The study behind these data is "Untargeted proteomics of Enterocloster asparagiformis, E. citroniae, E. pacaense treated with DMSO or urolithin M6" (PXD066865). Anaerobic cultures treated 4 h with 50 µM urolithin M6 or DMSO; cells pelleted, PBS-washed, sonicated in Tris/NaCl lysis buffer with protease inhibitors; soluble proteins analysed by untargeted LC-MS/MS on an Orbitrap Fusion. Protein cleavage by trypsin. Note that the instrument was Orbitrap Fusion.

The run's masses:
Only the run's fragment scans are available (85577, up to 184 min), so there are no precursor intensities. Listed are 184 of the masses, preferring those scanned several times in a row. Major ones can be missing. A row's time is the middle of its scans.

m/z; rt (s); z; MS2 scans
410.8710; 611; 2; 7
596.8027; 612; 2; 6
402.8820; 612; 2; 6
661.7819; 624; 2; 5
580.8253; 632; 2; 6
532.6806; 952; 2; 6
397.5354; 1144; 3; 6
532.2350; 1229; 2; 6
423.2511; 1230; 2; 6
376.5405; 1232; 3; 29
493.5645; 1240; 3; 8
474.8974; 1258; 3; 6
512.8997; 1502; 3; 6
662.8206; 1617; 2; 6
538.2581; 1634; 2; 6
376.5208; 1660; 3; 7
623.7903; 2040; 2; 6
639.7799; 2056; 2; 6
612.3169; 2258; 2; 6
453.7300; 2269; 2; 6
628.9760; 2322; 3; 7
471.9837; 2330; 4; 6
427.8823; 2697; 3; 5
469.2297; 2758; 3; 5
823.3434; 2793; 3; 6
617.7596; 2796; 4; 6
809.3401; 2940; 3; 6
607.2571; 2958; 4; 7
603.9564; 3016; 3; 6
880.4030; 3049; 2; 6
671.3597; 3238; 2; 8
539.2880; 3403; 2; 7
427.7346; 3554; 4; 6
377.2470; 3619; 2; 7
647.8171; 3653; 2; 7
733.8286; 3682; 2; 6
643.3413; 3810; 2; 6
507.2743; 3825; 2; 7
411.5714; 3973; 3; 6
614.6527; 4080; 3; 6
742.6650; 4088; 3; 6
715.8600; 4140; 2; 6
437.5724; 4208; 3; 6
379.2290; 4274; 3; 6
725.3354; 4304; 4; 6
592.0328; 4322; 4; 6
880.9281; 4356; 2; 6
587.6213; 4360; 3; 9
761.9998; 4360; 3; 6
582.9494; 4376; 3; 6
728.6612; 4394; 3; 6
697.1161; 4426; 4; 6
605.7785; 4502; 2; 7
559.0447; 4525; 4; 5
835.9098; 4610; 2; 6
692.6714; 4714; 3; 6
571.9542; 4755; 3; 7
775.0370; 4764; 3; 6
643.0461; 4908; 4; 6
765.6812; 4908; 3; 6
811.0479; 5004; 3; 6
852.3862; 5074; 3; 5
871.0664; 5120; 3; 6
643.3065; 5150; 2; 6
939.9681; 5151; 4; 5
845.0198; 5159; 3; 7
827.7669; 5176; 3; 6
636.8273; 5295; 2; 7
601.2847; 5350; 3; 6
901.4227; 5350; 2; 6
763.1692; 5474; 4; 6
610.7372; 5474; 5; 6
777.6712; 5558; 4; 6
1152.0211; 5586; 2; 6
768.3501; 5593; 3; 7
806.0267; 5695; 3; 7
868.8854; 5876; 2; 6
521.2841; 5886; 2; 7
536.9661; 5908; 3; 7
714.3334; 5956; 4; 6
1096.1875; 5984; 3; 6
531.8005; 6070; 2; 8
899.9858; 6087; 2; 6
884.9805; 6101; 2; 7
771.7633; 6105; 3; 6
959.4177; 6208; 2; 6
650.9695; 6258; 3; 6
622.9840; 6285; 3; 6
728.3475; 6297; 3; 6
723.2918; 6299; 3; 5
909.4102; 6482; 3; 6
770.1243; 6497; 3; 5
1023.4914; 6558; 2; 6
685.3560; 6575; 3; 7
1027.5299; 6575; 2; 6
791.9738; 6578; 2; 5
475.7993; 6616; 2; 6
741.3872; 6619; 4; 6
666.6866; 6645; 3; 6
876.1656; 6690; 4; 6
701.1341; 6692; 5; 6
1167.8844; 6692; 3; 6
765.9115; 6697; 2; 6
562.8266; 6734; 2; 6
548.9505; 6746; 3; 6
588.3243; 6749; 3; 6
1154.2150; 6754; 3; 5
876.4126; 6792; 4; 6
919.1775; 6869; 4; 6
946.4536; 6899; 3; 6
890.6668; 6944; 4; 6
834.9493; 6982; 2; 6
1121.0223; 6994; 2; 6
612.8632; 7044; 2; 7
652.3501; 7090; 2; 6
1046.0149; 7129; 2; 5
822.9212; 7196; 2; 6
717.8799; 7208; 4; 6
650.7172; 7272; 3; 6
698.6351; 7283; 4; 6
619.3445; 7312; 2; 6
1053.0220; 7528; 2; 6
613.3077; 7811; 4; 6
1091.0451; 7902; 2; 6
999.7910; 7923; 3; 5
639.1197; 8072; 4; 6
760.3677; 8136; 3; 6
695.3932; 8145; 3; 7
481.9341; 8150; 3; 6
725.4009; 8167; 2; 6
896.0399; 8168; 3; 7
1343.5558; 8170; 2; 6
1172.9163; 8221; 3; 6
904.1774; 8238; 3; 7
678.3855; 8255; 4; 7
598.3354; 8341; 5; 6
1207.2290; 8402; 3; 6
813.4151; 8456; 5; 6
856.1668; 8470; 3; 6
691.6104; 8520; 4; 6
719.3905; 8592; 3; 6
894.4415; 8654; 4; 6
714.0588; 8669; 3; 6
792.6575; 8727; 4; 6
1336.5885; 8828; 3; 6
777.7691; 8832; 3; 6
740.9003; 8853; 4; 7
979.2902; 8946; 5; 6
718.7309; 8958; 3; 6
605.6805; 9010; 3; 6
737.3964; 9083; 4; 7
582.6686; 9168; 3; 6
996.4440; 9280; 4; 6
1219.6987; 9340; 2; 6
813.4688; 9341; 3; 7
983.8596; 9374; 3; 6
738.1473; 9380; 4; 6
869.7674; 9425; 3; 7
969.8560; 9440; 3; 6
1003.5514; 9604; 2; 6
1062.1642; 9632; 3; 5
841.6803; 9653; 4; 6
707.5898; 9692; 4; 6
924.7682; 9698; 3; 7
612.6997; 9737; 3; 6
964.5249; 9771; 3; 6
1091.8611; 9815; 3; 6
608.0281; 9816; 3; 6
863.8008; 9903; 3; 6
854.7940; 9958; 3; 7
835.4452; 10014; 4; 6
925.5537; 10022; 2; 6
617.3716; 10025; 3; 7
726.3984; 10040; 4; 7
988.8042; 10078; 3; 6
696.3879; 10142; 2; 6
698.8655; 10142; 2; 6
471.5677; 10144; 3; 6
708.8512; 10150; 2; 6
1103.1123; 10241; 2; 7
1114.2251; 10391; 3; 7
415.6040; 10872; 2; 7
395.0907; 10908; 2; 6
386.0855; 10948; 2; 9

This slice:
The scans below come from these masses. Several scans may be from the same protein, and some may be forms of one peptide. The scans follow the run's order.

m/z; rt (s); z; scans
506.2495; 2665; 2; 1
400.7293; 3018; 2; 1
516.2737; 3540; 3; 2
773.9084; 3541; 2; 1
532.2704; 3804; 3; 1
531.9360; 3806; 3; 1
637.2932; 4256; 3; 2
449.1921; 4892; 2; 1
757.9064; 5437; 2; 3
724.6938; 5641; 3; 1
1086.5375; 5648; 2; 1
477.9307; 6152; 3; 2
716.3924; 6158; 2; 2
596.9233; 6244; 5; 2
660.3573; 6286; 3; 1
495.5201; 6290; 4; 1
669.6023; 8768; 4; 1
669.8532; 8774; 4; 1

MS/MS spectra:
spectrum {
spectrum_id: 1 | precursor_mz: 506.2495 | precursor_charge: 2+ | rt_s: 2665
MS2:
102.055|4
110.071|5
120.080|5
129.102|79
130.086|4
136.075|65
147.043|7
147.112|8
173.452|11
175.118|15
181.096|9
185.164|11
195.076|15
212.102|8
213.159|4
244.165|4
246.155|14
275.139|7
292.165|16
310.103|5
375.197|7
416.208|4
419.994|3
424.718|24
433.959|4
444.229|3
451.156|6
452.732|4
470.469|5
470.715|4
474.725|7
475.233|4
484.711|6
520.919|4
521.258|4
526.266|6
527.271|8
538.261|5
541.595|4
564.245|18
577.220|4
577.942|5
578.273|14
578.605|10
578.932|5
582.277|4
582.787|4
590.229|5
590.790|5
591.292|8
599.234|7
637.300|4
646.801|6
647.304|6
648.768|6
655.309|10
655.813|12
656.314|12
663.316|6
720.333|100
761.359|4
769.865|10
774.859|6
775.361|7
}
Possible sequences:
1. YKGVIC[+58.0055]DR (0.90)
Interpreted peaks: 136.08 [immonium Y], 175.12 [y1], 275.14 [b2-NH3], 292.17 [b2], 416.21 [y7-NH3++], 424.72 [y7++], 451.16 [y3], 564.25 [y4], 663.32 [y5], 720.33 [y6]

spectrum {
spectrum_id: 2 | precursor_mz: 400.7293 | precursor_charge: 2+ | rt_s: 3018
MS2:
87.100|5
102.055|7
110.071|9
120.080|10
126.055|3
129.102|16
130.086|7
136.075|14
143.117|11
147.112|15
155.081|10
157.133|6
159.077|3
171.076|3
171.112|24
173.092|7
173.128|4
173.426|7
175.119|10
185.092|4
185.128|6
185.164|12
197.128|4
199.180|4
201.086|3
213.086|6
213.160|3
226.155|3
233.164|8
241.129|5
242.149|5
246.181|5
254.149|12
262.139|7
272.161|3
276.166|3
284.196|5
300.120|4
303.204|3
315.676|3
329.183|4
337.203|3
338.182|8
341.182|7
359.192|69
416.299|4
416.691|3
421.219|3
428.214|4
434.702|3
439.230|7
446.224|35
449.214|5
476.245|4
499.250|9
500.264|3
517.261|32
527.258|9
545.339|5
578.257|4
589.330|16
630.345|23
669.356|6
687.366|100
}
Possible sequences:
1. IGLASPDK (0.99)
Interpreted peaks: 129.10 [y1-H2O], 130.09 [y1-NH3], 143.12 [a2], 147.11 [y1], 157.13 [int(LA-CO)], 159.08 [int(AS)], 171.11 [b2], 185.09 [int(SP)], 185.13 [int(LA)], 213.09 [int(PD)], 242.15 [int(GLA)], 254.15 [int(LAS-H2O)], 262.14 [y2], 272.16 [int(LAS)], 284.20 [b3], 300.12 [int(SPD)], 315.68 [y6++], 329.18 [int(GLAS)], 341.18 [y3-H2O], 359.19 [y3], 428.21 [y4-H2O], 446.22 [y4], 499.25 [y5-H2O], 517.26 [y5], 630.35 [y6], 669.36 [y7-H2O], 687.37 [y7]

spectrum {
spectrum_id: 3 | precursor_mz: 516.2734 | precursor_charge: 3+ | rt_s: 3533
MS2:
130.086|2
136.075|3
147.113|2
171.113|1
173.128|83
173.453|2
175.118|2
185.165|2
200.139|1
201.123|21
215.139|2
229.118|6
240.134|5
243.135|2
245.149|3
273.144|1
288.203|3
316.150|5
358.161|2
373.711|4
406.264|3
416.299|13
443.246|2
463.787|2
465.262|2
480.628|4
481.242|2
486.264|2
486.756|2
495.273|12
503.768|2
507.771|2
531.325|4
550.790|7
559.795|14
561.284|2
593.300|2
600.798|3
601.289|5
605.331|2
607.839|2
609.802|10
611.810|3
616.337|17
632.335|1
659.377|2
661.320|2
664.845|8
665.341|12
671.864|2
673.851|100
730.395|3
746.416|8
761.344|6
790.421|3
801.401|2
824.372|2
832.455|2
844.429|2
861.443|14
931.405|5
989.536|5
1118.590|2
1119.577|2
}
Possible sequences:
1. SIDLEKDSQDLRK (0.99)
Interpreted peaks: 130.09 [y1-NH3], 147.11 [y1], 173.13 [a2], 200.14 [y3-NH3++], 201.12 [b2], 215.14 [int(LE-CO)], 229.12 [int(ID)], 243.14 [int(LE)], 316.15 [b3], 358.16 [int(DLE)], 373.71 [y6++], 416.30 [y3], 486.26 [y8-H2O++], 486.76 [y8-NH3++], 495.27 [y8++], 531.33 [y4], 550.79 [y9-H2O++], 559.80 [y9++], 616.34 [y10++], 664.85 [y11-H2O++], 665.34 [y11-NH3++], 673.85 [y11++], 730.40 [y12++], 746.42 [y6], 801.40 [b7], 861.44 [y7], 989.54 [y8], 1118.59 [y9]

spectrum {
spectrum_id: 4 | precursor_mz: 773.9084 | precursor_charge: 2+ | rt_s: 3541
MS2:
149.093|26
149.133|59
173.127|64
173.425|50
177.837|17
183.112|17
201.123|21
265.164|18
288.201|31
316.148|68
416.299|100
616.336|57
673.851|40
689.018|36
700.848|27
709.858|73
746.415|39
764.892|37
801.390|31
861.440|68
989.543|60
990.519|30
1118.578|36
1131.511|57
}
The same neutral mass as scan 3, in a different charge state and at about the same time. Shared peaks include that scan's b7, y3, y6, y7, y8, y9, y10++ and y11++.
Possible sequences:
1. SIDLEKDSQDLRK (0.99)
Interpreted peaks: 173.13 [a2], 183.11 [b2-H2O], 201.12 [b2], 316.15 [b3], 416.30 [y3], 616.34 [y10++], 673.85 [y11++], 700.85 [b12++], 746.42 [y6], 764.89 [precursor-H2O++], 801.39 [b7], 861.44 [y7], 989.54 [y8], 1118.58 [y9], 1131.51 [b10]

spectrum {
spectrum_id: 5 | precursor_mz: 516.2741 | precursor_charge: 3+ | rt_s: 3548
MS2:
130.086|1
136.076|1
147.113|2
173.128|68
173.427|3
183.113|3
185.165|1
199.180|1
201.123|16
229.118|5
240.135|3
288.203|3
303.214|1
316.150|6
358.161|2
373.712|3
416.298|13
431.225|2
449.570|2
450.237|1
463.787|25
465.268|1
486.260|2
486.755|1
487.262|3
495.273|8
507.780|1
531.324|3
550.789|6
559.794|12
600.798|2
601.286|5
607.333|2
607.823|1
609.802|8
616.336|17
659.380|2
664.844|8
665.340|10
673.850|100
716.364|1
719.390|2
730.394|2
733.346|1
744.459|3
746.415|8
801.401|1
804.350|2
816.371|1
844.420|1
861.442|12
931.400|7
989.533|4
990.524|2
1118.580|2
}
Same neutral mass as scan 4, in a different charge state and at about the same time. Shared peaks include scan 4's b7, y3, y6, y7, y8, y9, y10++ and y11++.
Possible sequences:
1. SIDLEKDSQDLRK (0.99)
Interpreted peaks: 130.09 [y1-NH3], 147.11 [y1], 173.13 [a2], 183.11 [b2-H2O], 201.12 [b2], 229.12 [int(ID)], 303.21 [y2], 316.15 [b3], 358.16 [int(DLE)], 373.71 [y6++], 416.30 [y3], 431.23 [y7++], 449.57 [y11+++], 486.76 [y8-NH3++], 487.26 [y12+++], 495.27 [y8++], 531.32 [y4], 550.79 [y9-H2O++], 559.79 [y9++], 607.33 [y10-H2O++], 607.82 [y10-NH3++], 616.34 [y10++], 659.38 [y5], 664.84 [y11-H2O++], 665.34 [y11-NH3++], 673.85 [y11++], 730.39 [y12++], 746.42 [y6], 801.40 [b7], 844.42 [y7-NH3], 861.44 [y7], 989.53 [y8], 1118.58 [y9]

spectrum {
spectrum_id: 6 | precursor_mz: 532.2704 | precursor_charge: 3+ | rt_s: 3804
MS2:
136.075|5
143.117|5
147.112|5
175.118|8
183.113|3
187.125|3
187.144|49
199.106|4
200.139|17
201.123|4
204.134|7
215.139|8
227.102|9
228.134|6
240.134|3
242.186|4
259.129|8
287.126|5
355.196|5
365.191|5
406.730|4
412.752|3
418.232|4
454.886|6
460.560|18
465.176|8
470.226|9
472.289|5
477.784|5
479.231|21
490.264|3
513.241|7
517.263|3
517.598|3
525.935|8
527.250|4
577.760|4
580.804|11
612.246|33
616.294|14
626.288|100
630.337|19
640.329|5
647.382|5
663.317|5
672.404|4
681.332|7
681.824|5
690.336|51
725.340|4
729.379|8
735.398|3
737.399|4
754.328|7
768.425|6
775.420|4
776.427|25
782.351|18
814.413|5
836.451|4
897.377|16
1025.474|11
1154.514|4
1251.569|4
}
Possible sequences:
1. TLKPEKDGLFC[+58.0055]ER as its M+1 isotope (0.90)
Interpreted peaks: 175.12 [y1], 187.14 [a2], 199.11 [int(PE-CO)], 215.14 [b2], 227.10 [int(PE)], 242.19 [int(LK)], 355.20 [int(KPE)], 406.73 [b7++], 460.56 [y11+++], 465.18 [y3], 470.23 [int(PEKD)], 513.24 [y8++], 525.94 [precursor-H2O+++], 527.25 [int(PEKDG)], 577.76 [y9++], 612.25 [y4], 626.29 [y10++], 640.33 [int(PEKDGL)], 681.33 [y11-H2O++], 681.82 [y11-NH3++], 690.34 [y11++], 782.35 [y6], 897.38 [y7], 1025.47 [y8], 1154.51 [y9], 1251.57 [y10]

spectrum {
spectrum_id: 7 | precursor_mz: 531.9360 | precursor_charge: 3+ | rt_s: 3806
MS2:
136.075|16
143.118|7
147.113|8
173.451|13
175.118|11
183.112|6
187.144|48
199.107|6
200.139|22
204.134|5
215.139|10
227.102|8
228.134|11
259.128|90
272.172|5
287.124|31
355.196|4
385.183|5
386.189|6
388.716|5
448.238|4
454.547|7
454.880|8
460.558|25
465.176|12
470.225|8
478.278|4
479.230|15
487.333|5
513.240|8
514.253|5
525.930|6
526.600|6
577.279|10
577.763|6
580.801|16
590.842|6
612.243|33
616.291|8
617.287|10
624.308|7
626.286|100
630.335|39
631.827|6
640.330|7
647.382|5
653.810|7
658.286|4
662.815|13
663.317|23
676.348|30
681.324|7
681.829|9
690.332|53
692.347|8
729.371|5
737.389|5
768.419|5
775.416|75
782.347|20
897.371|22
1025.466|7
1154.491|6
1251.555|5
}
Possible sequences:
1. TLKPEKDGLFC[+58.0055]ER (0.90)
Interpreted peaks: 175.12 [y1], 187.14 [a2], 215.14 [b2], 355.20 [int(KPE)], 460.56 [y11+++], 465.18 [y3], 470.23 [int(PEKD)], 513.24 [y8++], 525.93 [precursor-H2O+++], 577.76 [y9++], 612.24 [y4], 617.29 [y10-H2O++], 626.29 [y10++], 640.33 [int(PEKDGL)], 681.32 [y11-H2O++], 681.83 [y11-H2O++ isotope], 690.33 [y11++], 782.35 [y6], 897.37 [y7], 1025.47 [y8], 1251.56 [y10]

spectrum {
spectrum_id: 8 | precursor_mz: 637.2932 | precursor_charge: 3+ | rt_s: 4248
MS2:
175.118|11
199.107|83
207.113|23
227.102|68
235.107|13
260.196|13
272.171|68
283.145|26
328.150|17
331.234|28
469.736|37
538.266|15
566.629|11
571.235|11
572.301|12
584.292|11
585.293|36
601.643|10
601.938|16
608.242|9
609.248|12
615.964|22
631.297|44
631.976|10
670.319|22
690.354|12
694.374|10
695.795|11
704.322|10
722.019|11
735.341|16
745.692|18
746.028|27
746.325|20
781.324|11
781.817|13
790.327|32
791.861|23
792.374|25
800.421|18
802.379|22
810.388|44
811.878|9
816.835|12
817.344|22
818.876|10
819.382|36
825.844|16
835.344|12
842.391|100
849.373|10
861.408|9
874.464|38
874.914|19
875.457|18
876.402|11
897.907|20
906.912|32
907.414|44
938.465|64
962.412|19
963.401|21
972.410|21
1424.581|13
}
Possible sequences:
1. PETNETYHPM(+15.99)TFDAIK (0.99)
Interpreted peaks: 199.11 [a2], 227.10 [b2], 260.20 [y2], 328.15 [b3], 331.23 [y3], 469.74 [y8++], 538.27 [y9++], 571.24 [b5], 608.24 [int(PM(+15.99)TFD)], 615.96 [precursor-CH4SO+++], 631.30 [precursor-H2O+++], 670.32 [y11++], 694.37 [y6], 781.32 [b13-H2O++], 781.82 [b13-NH3++], 790.33 [b13++], 791.86 [y13++], 810.39 [y14-CH4SO++], 816.84 [b14-H2O++], 817.34 [b7-H2O], 825.84 [b14++], 835.34 [b7], 842.39 [y14++], 874.46 [y8-CH4SO], 874.91 [y15-CH4SO++], 897.91 [y15-H2O++], 906.91 [y15++], 907.41 [y15++ isotope], 938.47 [y8], 972.41 [b8]

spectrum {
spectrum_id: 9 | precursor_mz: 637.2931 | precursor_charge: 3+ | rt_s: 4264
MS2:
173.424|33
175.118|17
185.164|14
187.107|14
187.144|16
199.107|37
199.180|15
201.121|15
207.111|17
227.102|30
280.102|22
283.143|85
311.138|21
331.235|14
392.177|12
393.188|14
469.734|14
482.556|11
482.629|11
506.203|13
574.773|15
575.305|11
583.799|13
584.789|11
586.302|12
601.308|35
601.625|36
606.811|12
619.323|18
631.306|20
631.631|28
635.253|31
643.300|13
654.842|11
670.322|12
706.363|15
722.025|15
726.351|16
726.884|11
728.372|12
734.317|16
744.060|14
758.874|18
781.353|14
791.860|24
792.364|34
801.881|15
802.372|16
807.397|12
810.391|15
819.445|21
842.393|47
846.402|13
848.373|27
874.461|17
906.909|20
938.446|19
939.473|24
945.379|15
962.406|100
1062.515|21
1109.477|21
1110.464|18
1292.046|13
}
Same precursor as scan 8 and at about the same time. Shared peaks include scan 8's b2, y3, y8++, y11++, y13++, y14++ and y15++.
Possible sequences:
1. PETNETYHPM(+15.99)TFDAIK (0.90)
Interpreted peaks: 199.11 [a2], 227.10 [b2], 331.24 [y3], 469.73 [y8++], 670.32 [y11++], 791.86 [y13++], 792.36 [y13++ isotope], 810.39 [y14-CH4SO++], 842.39 [y14++], 874.46 [y8-CH4SO], 906.91 [y15++]

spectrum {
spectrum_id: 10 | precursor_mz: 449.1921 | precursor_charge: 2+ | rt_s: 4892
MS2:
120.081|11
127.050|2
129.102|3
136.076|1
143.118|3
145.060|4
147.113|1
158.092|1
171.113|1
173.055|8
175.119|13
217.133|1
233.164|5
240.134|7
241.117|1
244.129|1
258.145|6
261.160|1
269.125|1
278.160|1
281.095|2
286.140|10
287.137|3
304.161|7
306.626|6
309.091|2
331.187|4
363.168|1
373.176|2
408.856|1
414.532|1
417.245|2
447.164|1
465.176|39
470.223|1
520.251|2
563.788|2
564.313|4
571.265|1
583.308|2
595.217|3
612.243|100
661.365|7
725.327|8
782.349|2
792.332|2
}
Compared with scan 7, the neutral mass is about 696.42 Da lighter. The peaks in common include that scan's y1, y3, y4 and y6.
Possible sequences:
1. DGLFC[+58.0055]ER (0.90)
Interpreted peaks: 120.08 [immonium F], 143.12 [int(GL-CO)], 145.06 [a2], 158.09 [y1-NH3], 171.11 [int(GL)], 173.06 [b2], 175.12 [y1], 233.16 [int(LF-CO)], 258.15 [a3], 261.16 [int(LF)], 281.10 [int(FC[+58.0055]-CO)], 286.14 [b3], 287.14 [y2-NH3], 304.16 [y2], 306.63 [y4++], 309.09 [int(FC[+58.0055])], 363.17 [y5++], 447.16 [y3-H2O], 465.18 [y3], 595.22 [y4-NH3], 612.24 [y4], 725.33 [y5], 782.35 [y6]

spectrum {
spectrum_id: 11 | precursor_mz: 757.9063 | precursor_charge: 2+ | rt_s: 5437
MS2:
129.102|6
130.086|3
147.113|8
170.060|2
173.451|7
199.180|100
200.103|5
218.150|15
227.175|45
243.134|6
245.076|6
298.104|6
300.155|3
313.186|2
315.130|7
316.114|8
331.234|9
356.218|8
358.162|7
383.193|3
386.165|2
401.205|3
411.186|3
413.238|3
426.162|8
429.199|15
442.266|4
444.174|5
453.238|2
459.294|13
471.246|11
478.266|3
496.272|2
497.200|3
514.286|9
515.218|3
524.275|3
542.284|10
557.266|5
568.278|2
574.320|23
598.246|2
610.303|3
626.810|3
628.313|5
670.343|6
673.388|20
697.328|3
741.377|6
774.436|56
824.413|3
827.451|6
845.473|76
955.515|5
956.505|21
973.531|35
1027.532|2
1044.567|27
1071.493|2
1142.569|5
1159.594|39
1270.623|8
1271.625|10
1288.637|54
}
Possible sequences:
1. LIEDAQATVDQIAK (0.99)
Interpreted peaks: 129.10 [y1-H2O], 130.09 [y1-NH3], 147.11 [y1], 199.18 [a2], 200.10 [int(AQ)], 218.15 [y2], 227.18 [b2], 243.13 [int(IE)], 245.08 [int(ED)], 298.10 [int(EDA-H2O)], 313.19 [int(QIA)], 315.13 [int(DAQ)], 316.11 [int(EDA)], 331.23 [y3], 356.22 [b3], 358.16 [int(IED)], 386.17 [int(DAQA)], 429.20 [int(IEDA)], 442.27 [y4-NH3], 444.17 [int(EDAQ)], 453.24 [b4-H2O], 459.29 [y4], 471.25 [b4], 478.27 [y9-H2O++], 514.29 [a5], 524.28 [b5-H2O], 542.28 [b5], 574.32 [y5], 670.34 [b6], 673.39 [y6], 741.38 [b7], 774.44 [y7], 824.41 [b8-H2O], 845.47 [y8], 955.52 [y9-H2O], 956.51 [y9-NH3], 973.53 [y9], 1027.53 [y10-NH3], 1044.57 [y10], 1142.57 [y11-NH3], 1159.59 [y11], 1270.62 [y12-H2O], 1271.63 [y12-H2O isotope], 1288.64 [y12]

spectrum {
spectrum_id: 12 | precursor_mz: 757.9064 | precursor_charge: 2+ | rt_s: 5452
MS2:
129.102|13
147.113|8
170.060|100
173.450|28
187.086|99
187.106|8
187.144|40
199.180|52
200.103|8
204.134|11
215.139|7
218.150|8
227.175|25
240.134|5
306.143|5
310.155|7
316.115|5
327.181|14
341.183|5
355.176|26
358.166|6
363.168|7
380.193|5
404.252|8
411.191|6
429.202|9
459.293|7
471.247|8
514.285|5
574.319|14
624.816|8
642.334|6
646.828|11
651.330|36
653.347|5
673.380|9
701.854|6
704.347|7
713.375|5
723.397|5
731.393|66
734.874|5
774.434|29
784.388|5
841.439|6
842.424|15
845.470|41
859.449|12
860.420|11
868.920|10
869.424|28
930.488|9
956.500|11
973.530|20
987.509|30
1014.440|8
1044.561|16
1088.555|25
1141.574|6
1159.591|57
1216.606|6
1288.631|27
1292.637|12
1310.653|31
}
The same precursor as scan 11 and at about the same time. Shared peaks include that scan's y4, y5, y7, y8, y9, y10, y11 and y12.
Possible sequences:
1. LIEDAQATVDQIAK (0.99)
Interpreted peaks: 129.10 [y1-H2O], 147.11 [y1], 199.18 [a2], 218.15 [y2], 227.18 [b2], 316.12 [int(EDA)], 459.29 [y4], 471.25 [b4], 574.32 [y5], 774.43 [y7], 842.42 [b8], 845.47 [y8], 956.50 [y9-NH3], 973.53 [y9], 1044.56 [y10], 1141.57 [y11-H2O], 1159.59 [y11], 1288.63 [y12]

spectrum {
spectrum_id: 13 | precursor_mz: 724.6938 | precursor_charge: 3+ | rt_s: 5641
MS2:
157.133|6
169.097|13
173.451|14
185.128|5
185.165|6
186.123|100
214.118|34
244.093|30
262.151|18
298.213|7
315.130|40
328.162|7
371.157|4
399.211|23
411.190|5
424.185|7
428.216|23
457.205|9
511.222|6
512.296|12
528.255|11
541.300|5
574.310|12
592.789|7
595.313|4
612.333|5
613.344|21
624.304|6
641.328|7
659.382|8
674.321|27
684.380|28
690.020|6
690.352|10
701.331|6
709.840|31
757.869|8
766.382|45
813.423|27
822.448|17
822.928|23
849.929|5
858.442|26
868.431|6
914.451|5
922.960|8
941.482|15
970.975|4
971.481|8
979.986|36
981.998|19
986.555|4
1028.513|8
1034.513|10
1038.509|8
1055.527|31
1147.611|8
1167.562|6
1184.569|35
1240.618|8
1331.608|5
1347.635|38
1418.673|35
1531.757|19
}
Possible sequences:
1. NVNEAILAYENQEATLHSR (0.99)
Interpreted peaks: 157.13 [int(AI-CO)], 185.13 [int(AI)], 186.12 [a2], 214.12 [b2], 244.09 [int(NE)], 262.15 [y2], 298.21 [int(AIL)], 315.13 [int(NEA)], 328.16 [b3], 399.21 [y3], 428.22 [int(NEAI)], 457.21 [b4], 512.30 [y4], 592.79 [y10++], 613.34 [y5], 624.30 [b6-NH3], 641.33 [b6], 674.32 [y11++], 684.38 [y6], 701.33 [y12-NH3++], 709.84 [y12++], 757.87 [y13-NH3++], 766.38 [y13++], 813.42 [y7], 822.93 [y14++], 849.93 [y15-NH3++], 858.44 [y15++], 914.45 [y16-NH3++], 922.96 [y16++], 941.48 [y8], 970.98 [y17-H2O++], 971.48 [b9-NH3], 979.99 [y17++], 1038.51 [y9-NH3], 1055.53 [y9], 1184.57 [y10], 1347.64 [y11], 1418.67 [y12], 1531.76 [y13]

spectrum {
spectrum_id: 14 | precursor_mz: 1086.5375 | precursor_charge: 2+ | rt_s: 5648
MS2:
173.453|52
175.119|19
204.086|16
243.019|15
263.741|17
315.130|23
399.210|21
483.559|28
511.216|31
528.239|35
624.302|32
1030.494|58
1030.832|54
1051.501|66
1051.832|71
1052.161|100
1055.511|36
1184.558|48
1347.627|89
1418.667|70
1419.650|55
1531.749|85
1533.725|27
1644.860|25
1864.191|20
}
The same neutral mass as scan 13, in a different charge state and at about the same time. Recurring here: that scan's y3, y9, y10, y11, y12 and y13.
Possible sequences:
1. NVNEAILAYENQEATLHSR (0.90)
Interpreted peaks: 175.12 [y1], 315.13 [int(NEA)], 399.21 [y3], 511.22 [b5-NH3], 528.24 [b5], 624.30 [b6-NH3], 1055.51 [y9], 1184.56 [y10], 1347.63 [y11], 1418.67 [y12], 1531.75 [y13]

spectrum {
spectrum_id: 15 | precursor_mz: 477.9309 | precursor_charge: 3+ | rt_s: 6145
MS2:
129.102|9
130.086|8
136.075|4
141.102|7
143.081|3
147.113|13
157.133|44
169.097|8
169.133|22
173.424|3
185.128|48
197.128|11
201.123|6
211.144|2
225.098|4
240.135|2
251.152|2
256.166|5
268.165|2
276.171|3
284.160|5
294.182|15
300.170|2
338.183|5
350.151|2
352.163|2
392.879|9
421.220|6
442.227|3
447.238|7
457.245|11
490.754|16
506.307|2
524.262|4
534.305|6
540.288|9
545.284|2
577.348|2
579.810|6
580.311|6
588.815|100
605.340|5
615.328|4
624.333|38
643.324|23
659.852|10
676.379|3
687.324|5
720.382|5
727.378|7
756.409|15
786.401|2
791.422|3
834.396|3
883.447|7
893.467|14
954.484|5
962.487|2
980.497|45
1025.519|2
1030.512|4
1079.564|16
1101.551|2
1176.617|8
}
Possible sequences:
1. LAAPVSHIWYFK (0.99)
Interpreted peaks: 129.10 [y1-H2O], 130.09 [y1-NH3], 136.08 [immonium Y], 141.10 [int(AP-CO)], 143.08 [int(AA)], 147.11 [y1], 157.13 [a2], 169.10 [int(AP)], 169.13 [int(PV-CO)], 185.13 [b2], 197.13 [int(PV)], 225.10 [int(SH)], 240.14 [int(AAP)], 251.15 [int(HI)], 256.17 [b3], 268.17 [int(APV)], 276.17 [y2-H2O], 284.16 [int(PVS)], 294.18 [y2], 300.17 [int(IW)], 338.18 [int(SHI)], 350.15 [int(WY)], 392.88 [y9+++], 421.22 [int(PVSH)], 447.24 [y6++], 457.25 [y3], 490.75 [y7++], 524.26 [int(SHIW)], 534.31 [int(PVSHI)], 540.29 [y8++], 579.81 [y9-H2O++], 580.31 [y9-H2O++ isotope], 588.82 [y9++], 615.33 [y10-H2O++], 624.33 [y10++], 643.32 [y4], 659.85 [y11++], 676.38 [b7], 720.38 [int(PVSHIW)], 756.41 [y5], 893.47 [y6], 962.49 [y7-H2O], 980.50 [y7], 1079.56 [y8], 1176.62 [y9]

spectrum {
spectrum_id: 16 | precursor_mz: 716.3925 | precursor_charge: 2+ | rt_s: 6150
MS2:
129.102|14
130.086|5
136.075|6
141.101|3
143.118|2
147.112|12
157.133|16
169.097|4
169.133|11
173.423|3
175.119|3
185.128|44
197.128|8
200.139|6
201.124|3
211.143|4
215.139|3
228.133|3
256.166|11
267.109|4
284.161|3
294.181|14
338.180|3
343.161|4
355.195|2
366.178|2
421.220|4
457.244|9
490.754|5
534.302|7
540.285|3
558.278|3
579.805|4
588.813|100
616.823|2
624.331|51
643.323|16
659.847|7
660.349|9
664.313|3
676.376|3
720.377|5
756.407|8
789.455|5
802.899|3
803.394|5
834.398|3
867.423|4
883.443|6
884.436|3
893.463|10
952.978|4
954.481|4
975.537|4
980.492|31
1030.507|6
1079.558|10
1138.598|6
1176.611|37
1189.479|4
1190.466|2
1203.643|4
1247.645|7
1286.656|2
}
The same neutral mass as scan 15, at another charge and at about the same time. Recurring here: that scan's y7, y7++, y8, y8++, y9, y9++, y10++ and y11++.
Possible sequences:
1. LAAPVSHIWYFK (0.99)
Interpreted peaks: 129.10 [y1-H2O], 130.09 [y1-NH3], 136.08 [immonium Y], 141.10 [int(AP-CO)], 147.11 [y1], 157.13 [a2], 169.10 [int(AP)], 169.13 [int(PV-CO)], 185.13 [b2], 197.13 [int(PV)], 256.17 [b3], 284.16 [int(PVS)], 294.18 [y2], 338.18 [int(SHI)], 355.20 [int(APVS)], 421.22 [int(PVSH)], 457.24 [y3], 490.75 [y7++], 534.30 [int(PVSHI)], 540.29 [y8++], 579.81 [y9-H2O++], 588.81 [y9++], 624.33 [y10++], 643.32 [y4], 659.85 [y11++], 660.35 [y11++ isotope], 676.38 [b7], 720.38 [int(PVSHIW)], 756.41 [y5], 789.46 [b8], 893.46 [y6], 975.54 [b9], 980.49 [y7], 1079.56 [y8], 1138.60 [b10], 1176.61 [y9], 1247.65 [y10]

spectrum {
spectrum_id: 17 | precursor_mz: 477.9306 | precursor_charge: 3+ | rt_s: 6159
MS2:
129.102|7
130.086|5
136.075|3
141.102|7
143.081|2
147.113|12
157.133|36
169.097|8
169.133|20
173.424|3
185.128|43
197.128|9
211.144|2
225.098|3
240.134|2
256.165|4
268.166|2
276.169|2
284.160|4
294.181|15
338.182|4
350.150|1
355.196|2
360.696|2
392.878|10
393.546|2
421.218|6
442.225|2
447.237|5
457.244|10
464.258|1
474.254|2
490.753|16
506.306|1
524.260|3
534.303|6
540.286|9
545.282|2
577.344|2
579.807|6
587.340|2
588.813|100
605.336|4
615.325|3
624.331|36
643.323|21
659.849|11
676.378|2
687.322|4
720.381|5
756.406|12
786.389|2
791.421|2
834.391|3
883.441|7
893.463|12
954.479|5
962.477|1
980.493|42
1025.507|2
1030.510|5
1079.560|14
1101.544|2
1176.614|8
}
Same neutral mass as scan 16, in a different charge state and at about the same time. The peaks in common include scan 16's y7, y7++, y8, y8++, y9, y9++, y10++ and y11++.
Possible sequences:
1. LAAPVSHIWYFK (0.99)
Interpreted peaks: 129.10 [y1-H2O], 130.09 [y1-NH3], 136.08 [immonium Y], 141.10 [int(AP-CO)], 143.08 [int(AA)], 147.11 [y1], 157.13 [a2], 169.10 [int(AP)], 169.13 [int(PV-CO)], 185.13 [b2], 197.13 [int(PV)], 225.10 [int(SH)], 240.13 [int(AAP)], 256.17 [b3], 268.17 [int(APV)], 276.17 [y2-H2O], 284.16 [int(PVS)], 294.18 [y2], 338.18 [int(SHI)], 350.15 [int(WY)], 355.20 [int(APVS)], 392.88 [y9+++], 421.22 [int(PVSH)], 447.24 [y6++], 457.24 [y3], 490.75 [y7++], 524.26 [int(SHIW)], 534.30 [int(PVSHI)], 540.29 [y8++], 579.81 [y9-H2O++], 588.81 [y9++], 615.33 [y10-H2O++], 624.33 [y10++], 643.32 [y4], 659.85 [y11++], 676.38 [b7], 720.38 [int(PVSHIW)], 756.41 [y5], 893.46 [y6], 980.49 [y7], 1079.56 [y8], 1176.61 [y9]

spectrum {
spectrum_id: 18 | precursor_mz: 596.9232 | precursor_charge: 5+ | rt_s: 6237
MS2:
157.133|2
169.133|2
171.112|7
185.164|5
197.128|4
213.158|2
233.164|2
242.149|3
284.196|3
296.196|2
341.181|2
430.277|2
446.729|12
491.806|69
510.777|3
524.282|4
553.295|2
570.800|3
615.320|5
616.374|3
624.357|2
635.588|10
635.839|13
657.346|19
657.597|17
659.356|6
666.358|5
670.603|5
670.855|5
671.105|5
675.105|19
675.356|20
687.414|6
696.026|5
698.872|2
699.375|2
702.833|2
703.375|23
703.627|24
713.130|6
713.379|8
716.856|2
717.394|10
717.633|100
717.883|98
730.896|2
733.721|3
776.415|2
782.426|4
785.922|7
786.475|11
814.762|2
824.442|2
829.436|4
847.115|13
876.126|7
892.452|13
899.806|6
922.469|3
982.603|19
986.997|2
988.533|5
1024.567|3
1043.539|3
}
Possible sequences:
1. IGLASPDKILEWSHGEVKKPETINYR (0.99)
Interpreted peaks: 171.11 [b2], 284.20 [b3], 446.73 [y7++], 510.78 [y8++], 524.28 [y13+++], 553.30 [y14+++], 615.32 [y15+++], 624.36 [y10++], 666.36 [y5], 696.03 [y17+++], 717.39 [y12++], 733.72 [y18+++], 776.42 [y19+++], 785.92 [y13++], 814.76 [y20+++], 829.44 [y14++], 847.12 [y21+++], 876.13 [y22+++], 892.45 [y7], 899.81 [y23+++], 922.47 [y15++], 987.00 [y16++], 1043.54 [y17++]
Probably co-isolated: VIPVVASVALAR, charge 2, m/z 597.88; its peaks: 213.16 [b2], 430.28 [y4], 616.37 [y6], 687.41 [y7], 982.60 [y10]

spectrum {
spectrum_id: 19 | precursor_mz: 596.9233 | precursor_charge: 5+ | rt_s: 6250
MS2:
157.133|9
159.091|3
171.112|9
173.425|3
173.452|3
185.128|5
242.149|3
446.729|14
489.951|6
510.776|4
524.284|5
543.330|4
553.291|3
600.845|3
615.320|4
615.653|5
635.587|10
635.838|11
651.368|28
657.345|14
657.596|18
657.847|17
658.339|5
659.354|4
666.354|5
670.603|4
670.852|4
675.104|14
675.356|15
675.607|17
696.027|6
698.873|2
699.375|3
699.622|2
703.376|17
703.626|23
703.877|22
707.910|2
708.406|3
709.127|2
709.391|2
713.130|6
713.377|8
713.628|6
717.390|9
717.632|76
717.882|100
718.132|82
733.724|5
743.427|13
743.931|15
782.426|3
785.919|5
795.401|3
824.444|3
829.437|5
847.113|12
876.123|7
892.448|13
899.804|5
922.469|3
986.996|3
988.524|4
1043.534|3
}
The same precursor as scan 18 and at about the same time. Recurring here: that scan's y15+++, y16++, y17++, y17+++, y18+++, y21+++, y22+++ and y23+++.
Possible sequences:
1. IGLASPDKILEWSHGEVKKPETINYR (0.99)
Interpreted peaks: 159.09 [immonium W], 171.11 [b2], 446.73 [y7++], 510.78 [y8++], 524.28 [y13+++], 553.29 [y14+++], 615.32 [y15+++], 615.65 [y15+++ isotope], 658.34 [y16+++], 666.35 [y5], 696.03 [y17+++], 717.39 [y12++], 733.72 [y18+++], 782.43 [b8], 785.92 [y13++], 795.40 [y6], 829.44 [y14++], 847.11 [y21+++], 876.12 [y22+++], 892.45 [y7], 899.80 [y23+++], 922.47 [y15++], 987.00 [y16++], 1043.53 [y17++]

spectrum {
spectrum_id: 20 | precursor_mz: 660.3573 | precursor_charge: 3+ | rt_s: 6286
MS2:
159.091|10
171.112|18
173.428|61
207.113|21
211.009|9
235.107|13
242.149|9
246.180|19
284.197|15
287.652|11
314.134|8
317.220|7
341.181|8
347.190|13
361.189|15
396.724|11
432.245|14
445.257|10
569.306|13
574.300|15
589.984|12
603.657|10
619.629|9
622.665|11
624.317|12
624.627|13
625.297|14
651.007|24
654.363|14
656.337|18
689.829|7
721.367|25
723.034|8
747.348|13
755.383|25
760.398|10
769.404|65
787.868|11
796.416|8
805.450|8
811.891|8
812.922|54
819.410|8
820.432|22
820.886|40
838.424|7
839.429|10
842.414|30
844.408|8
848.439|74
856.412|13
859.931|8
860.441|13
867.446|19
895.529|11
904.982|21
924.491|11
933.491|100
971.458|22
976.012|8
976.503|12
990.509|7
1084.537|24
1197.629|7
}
Compared with scan 2, this peptide measures about 1178.61 Da heavier. Recurring here: that scan's b2 and b3. Shifted by that mass, divided by the ion's charge: scan 2's y6++ to 904.98 (y16++ here).
Possible sequences:
1. IGLASPDKILEWSHGEVK (0.99)
Interpreted peaks: 159.09 [immonium W], 171.11 [b2], 242.15 [int(GLA)], 246.18 [y2], 284.20 [b3], 341.18 [int(PDK)], 432.25 [y4], 569.31 [y5], 603.66 [y16+++], 622.67 [y17+++], 654.36 [precursor-H2O+++], 656.34 [y6], 760.40 [y13-H2O++], 769.40 [y13++], 812.92 [y14++], 839.43 [y15-H2O++], 842.41 [y7], 848.44 [y15++], 867.45 [b16++], 895.53 [b9], 904.98 [y16++], 924.49 [y17-H2O++], 933.49 [y17++], 971.46 [y8], 1084.54 [y9], 1197.63 [y10]

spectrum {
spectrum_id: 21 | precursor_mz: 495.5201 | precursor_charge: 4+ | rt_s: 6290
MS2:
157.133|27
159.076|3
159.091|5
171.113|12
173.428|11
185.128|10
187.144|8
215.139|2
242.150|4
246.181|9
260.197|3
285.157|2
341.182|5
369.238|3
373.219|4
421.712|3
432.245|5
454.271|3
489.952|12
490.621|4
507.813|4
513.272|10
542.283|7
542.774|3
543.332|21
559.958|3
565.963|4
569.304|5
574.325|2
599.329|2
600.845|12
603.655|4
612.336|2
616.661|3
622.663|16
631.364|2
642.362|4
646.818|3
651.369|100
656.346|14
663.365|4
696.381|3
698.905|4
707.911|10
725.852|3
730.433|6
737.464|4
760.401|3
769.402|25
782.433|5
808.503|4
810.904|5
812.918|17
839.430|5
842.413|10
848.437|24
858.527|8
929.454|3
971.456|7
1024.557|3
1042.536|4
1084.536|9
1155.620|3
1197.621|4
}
Same neutral mass as scan 20, at another charge and at about the same time. Recurring here: that scan's y8, y9, y10, y13++, y14++, y15++, y16+++ and y17+++.
Possible sequences:
1. IGLASPDKILEWSHGEVK (0.99)
Interpreted peaks: 157.13 [int(LA-CO)], 159.08 [int(AS)], 159.09 [immonium W], 171.11 [b2], 185.13 [int(LA)], 242.15 [int(GLA)], 246.18 [y2], 285.16 [y5++], 341.18 [int(PDK)], 421.71 [y7++], 432.25 [y4], 513.27 [y13+++], 542.28 [y14+++], 542.77 [y9++], 565.96 [y15+++], 569.30 [y5], 603.66 [y16+++], 622.66 [y17+++], 663.37 [y11++], 760.40 [y13-H2O++], 769.40 [y13++], 782.43 [b8], 812.92 [y14++], 839.43 [y15-H2O++], 842.41 [y7], 848.44 [y15++], 971.46 [y8], 1084.54 [y9], 1197.62 [y10]

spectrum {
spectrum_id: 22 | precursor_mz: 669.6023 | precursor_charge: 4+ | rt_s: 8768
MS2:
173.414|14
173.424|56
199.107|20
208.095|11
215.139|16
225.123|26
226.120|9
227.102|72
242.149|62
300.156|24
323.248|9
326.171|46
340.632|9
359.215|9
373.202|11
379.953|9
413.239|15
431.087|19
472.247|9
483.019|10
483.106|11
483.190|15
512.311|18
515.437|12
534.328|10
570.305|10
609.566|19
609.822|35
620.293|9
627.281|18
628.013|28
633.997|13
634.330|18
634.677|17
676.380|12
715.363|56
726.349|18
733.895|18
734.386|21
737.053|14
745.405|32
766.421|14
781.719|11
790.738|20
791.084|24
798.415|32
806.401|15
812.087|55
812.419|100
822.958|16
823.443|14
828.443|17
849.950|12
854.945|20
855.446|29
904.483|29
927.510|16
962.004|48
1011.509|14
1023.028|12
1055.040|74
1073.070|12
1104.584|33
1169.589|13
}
Possible sequences:
1. LQPEVWDVLEDVIKEHPVM(+15.99)LNR (0.99)
Interpreted peaks: 225.12 [b2-NH3], 242.15 [b2], 326.17 [int(PEV)], 373.20 [y6++], 570.31 [y9++], 627.28 [int(PEVWD)], 676.38 [y11++], 726.35 [int(PEVWDV)], 733.90 [y12++], 745.41 [y6], 766.42 [y13-CH4SO++], 798.42 [y13++], 812.09 [y20+++], 812.42 [y20+++ isotope], 822.96 [y14-CH4SO++], 854.95 [y14++], 855.45 [y14++ isotope], 904.48 [y15++], 962.00 [y16++], 1011.51 [y8], 1055.04 [y17++], 1104.58 [y18++]

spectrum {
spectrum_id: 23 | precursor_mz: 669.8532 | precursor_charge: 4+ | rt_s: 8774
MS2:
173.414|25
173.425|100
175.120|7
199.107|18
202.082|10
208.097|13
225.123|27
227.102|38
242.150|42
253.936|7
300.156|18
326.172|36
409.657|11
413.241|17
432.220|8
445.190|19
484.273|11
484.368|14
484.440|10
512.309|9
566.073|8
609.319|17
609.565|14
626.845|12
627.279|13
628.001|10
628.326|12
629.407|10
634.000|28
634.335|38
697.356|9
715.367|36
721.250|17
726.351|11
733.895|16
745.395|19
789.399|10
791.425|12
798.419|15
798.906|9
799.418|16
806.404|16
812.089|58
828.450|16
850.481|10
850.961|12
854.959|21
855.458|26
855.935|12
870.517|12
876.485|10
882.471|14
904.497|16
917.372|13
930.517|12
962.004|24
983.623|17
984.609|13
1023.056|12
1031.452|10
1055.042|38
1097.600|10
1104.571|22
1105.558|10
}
Possible sequences:
1. LQPEVWDVLEDVIKEHPVM(+15.99)LNR as its M+1 isotope (0.99)
Interpreted peaks: 175.12 [y1], 225.12 [b2-NH3], 242.15 [b2], 326.17 [int(PEV)], 609.32 [y20++++], 609.57 [y20++++ isotope], 626.85 [y10++], 627.28 [int(PEVWD)], 726.35 [int(PEVWDV)], 733.90 [y12++], 745.40 [y6], 789.40 [y13-H2O++], 798.42 [y13++], 812.09 [y20+++], 854.96 [y14++], 855.46 [y14++ isotope], 882.47 [y7], 904.50 [y15++], 962.00 [y16++], 1055.04 [y17++], 1104.57 [y18++]

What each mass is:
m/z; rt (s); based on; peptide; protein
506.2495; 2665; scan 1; YKGVIC[+58.0055]DR; rpoC
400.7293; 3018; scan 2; IGLASPDK; rpoC
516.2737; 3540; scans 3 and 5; SIDLEKDSQDLRK; a variant or close relative of rpoC
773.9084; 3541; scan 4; SIDLEKDSQDLRK; a variant or close relative of rpoC
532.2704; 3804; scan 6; TLKPEKDGLFC[+58.0055]ER as its M+1 isotope; rpoC
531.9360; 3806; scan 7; TLKPEKDGLFC[+58.0055]ER; rpoC
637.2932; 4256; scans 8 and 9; PETNETYHPM(+15.99)TFDAIK; rpoC
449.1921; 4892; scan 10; DGLFC[+58.0055]ER; rpoC
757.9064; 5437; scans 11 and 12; LIEDAQATVDQIAK; a variant or close relative of rpoC
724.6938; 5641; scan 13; NVNEAILAYENQEATLHSR; a variant or close relative of rpoC
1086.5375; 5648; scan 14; NVNEAILAYENQEATLHSR; a variant or close relative of rpoC
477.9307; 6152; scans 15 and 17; LAAPVSHIWYFK; rpoC
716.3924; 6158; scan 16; LAAPVSHIWYFK; rpoC
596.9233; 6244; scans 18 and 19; IGLASPDKILEWSHGEVKKPETINYR; rpoC
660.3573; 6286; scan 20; IGLASPDKILEWSHGEVK; rpoC
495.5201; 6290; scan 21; IGLASPDKILEWSHGEVK; rpoC
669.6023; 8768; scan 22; LQPEVWDVLEDVIKEHPVM(+15.99)LNR; a variant or close relative of rpoC
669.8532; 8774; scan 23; LQPEVWDVLEDVIKEHPVM(+15.99)LNR as its M+1 isotope; a variant or close relative of rpoC

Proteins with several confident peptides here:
- Scans 1, 2, 3, 4, 5, 6, 7, 8, 9, 10, 11, 12, 13, 14, 15, 16, 17, 18, 19, 20, 21, 22 and 23: 12 peptides of DNA-directed RNA polymerase subunit beta' (rpoC, A0AA41K4W1, Enterocloster citroniae) or of its close relatives.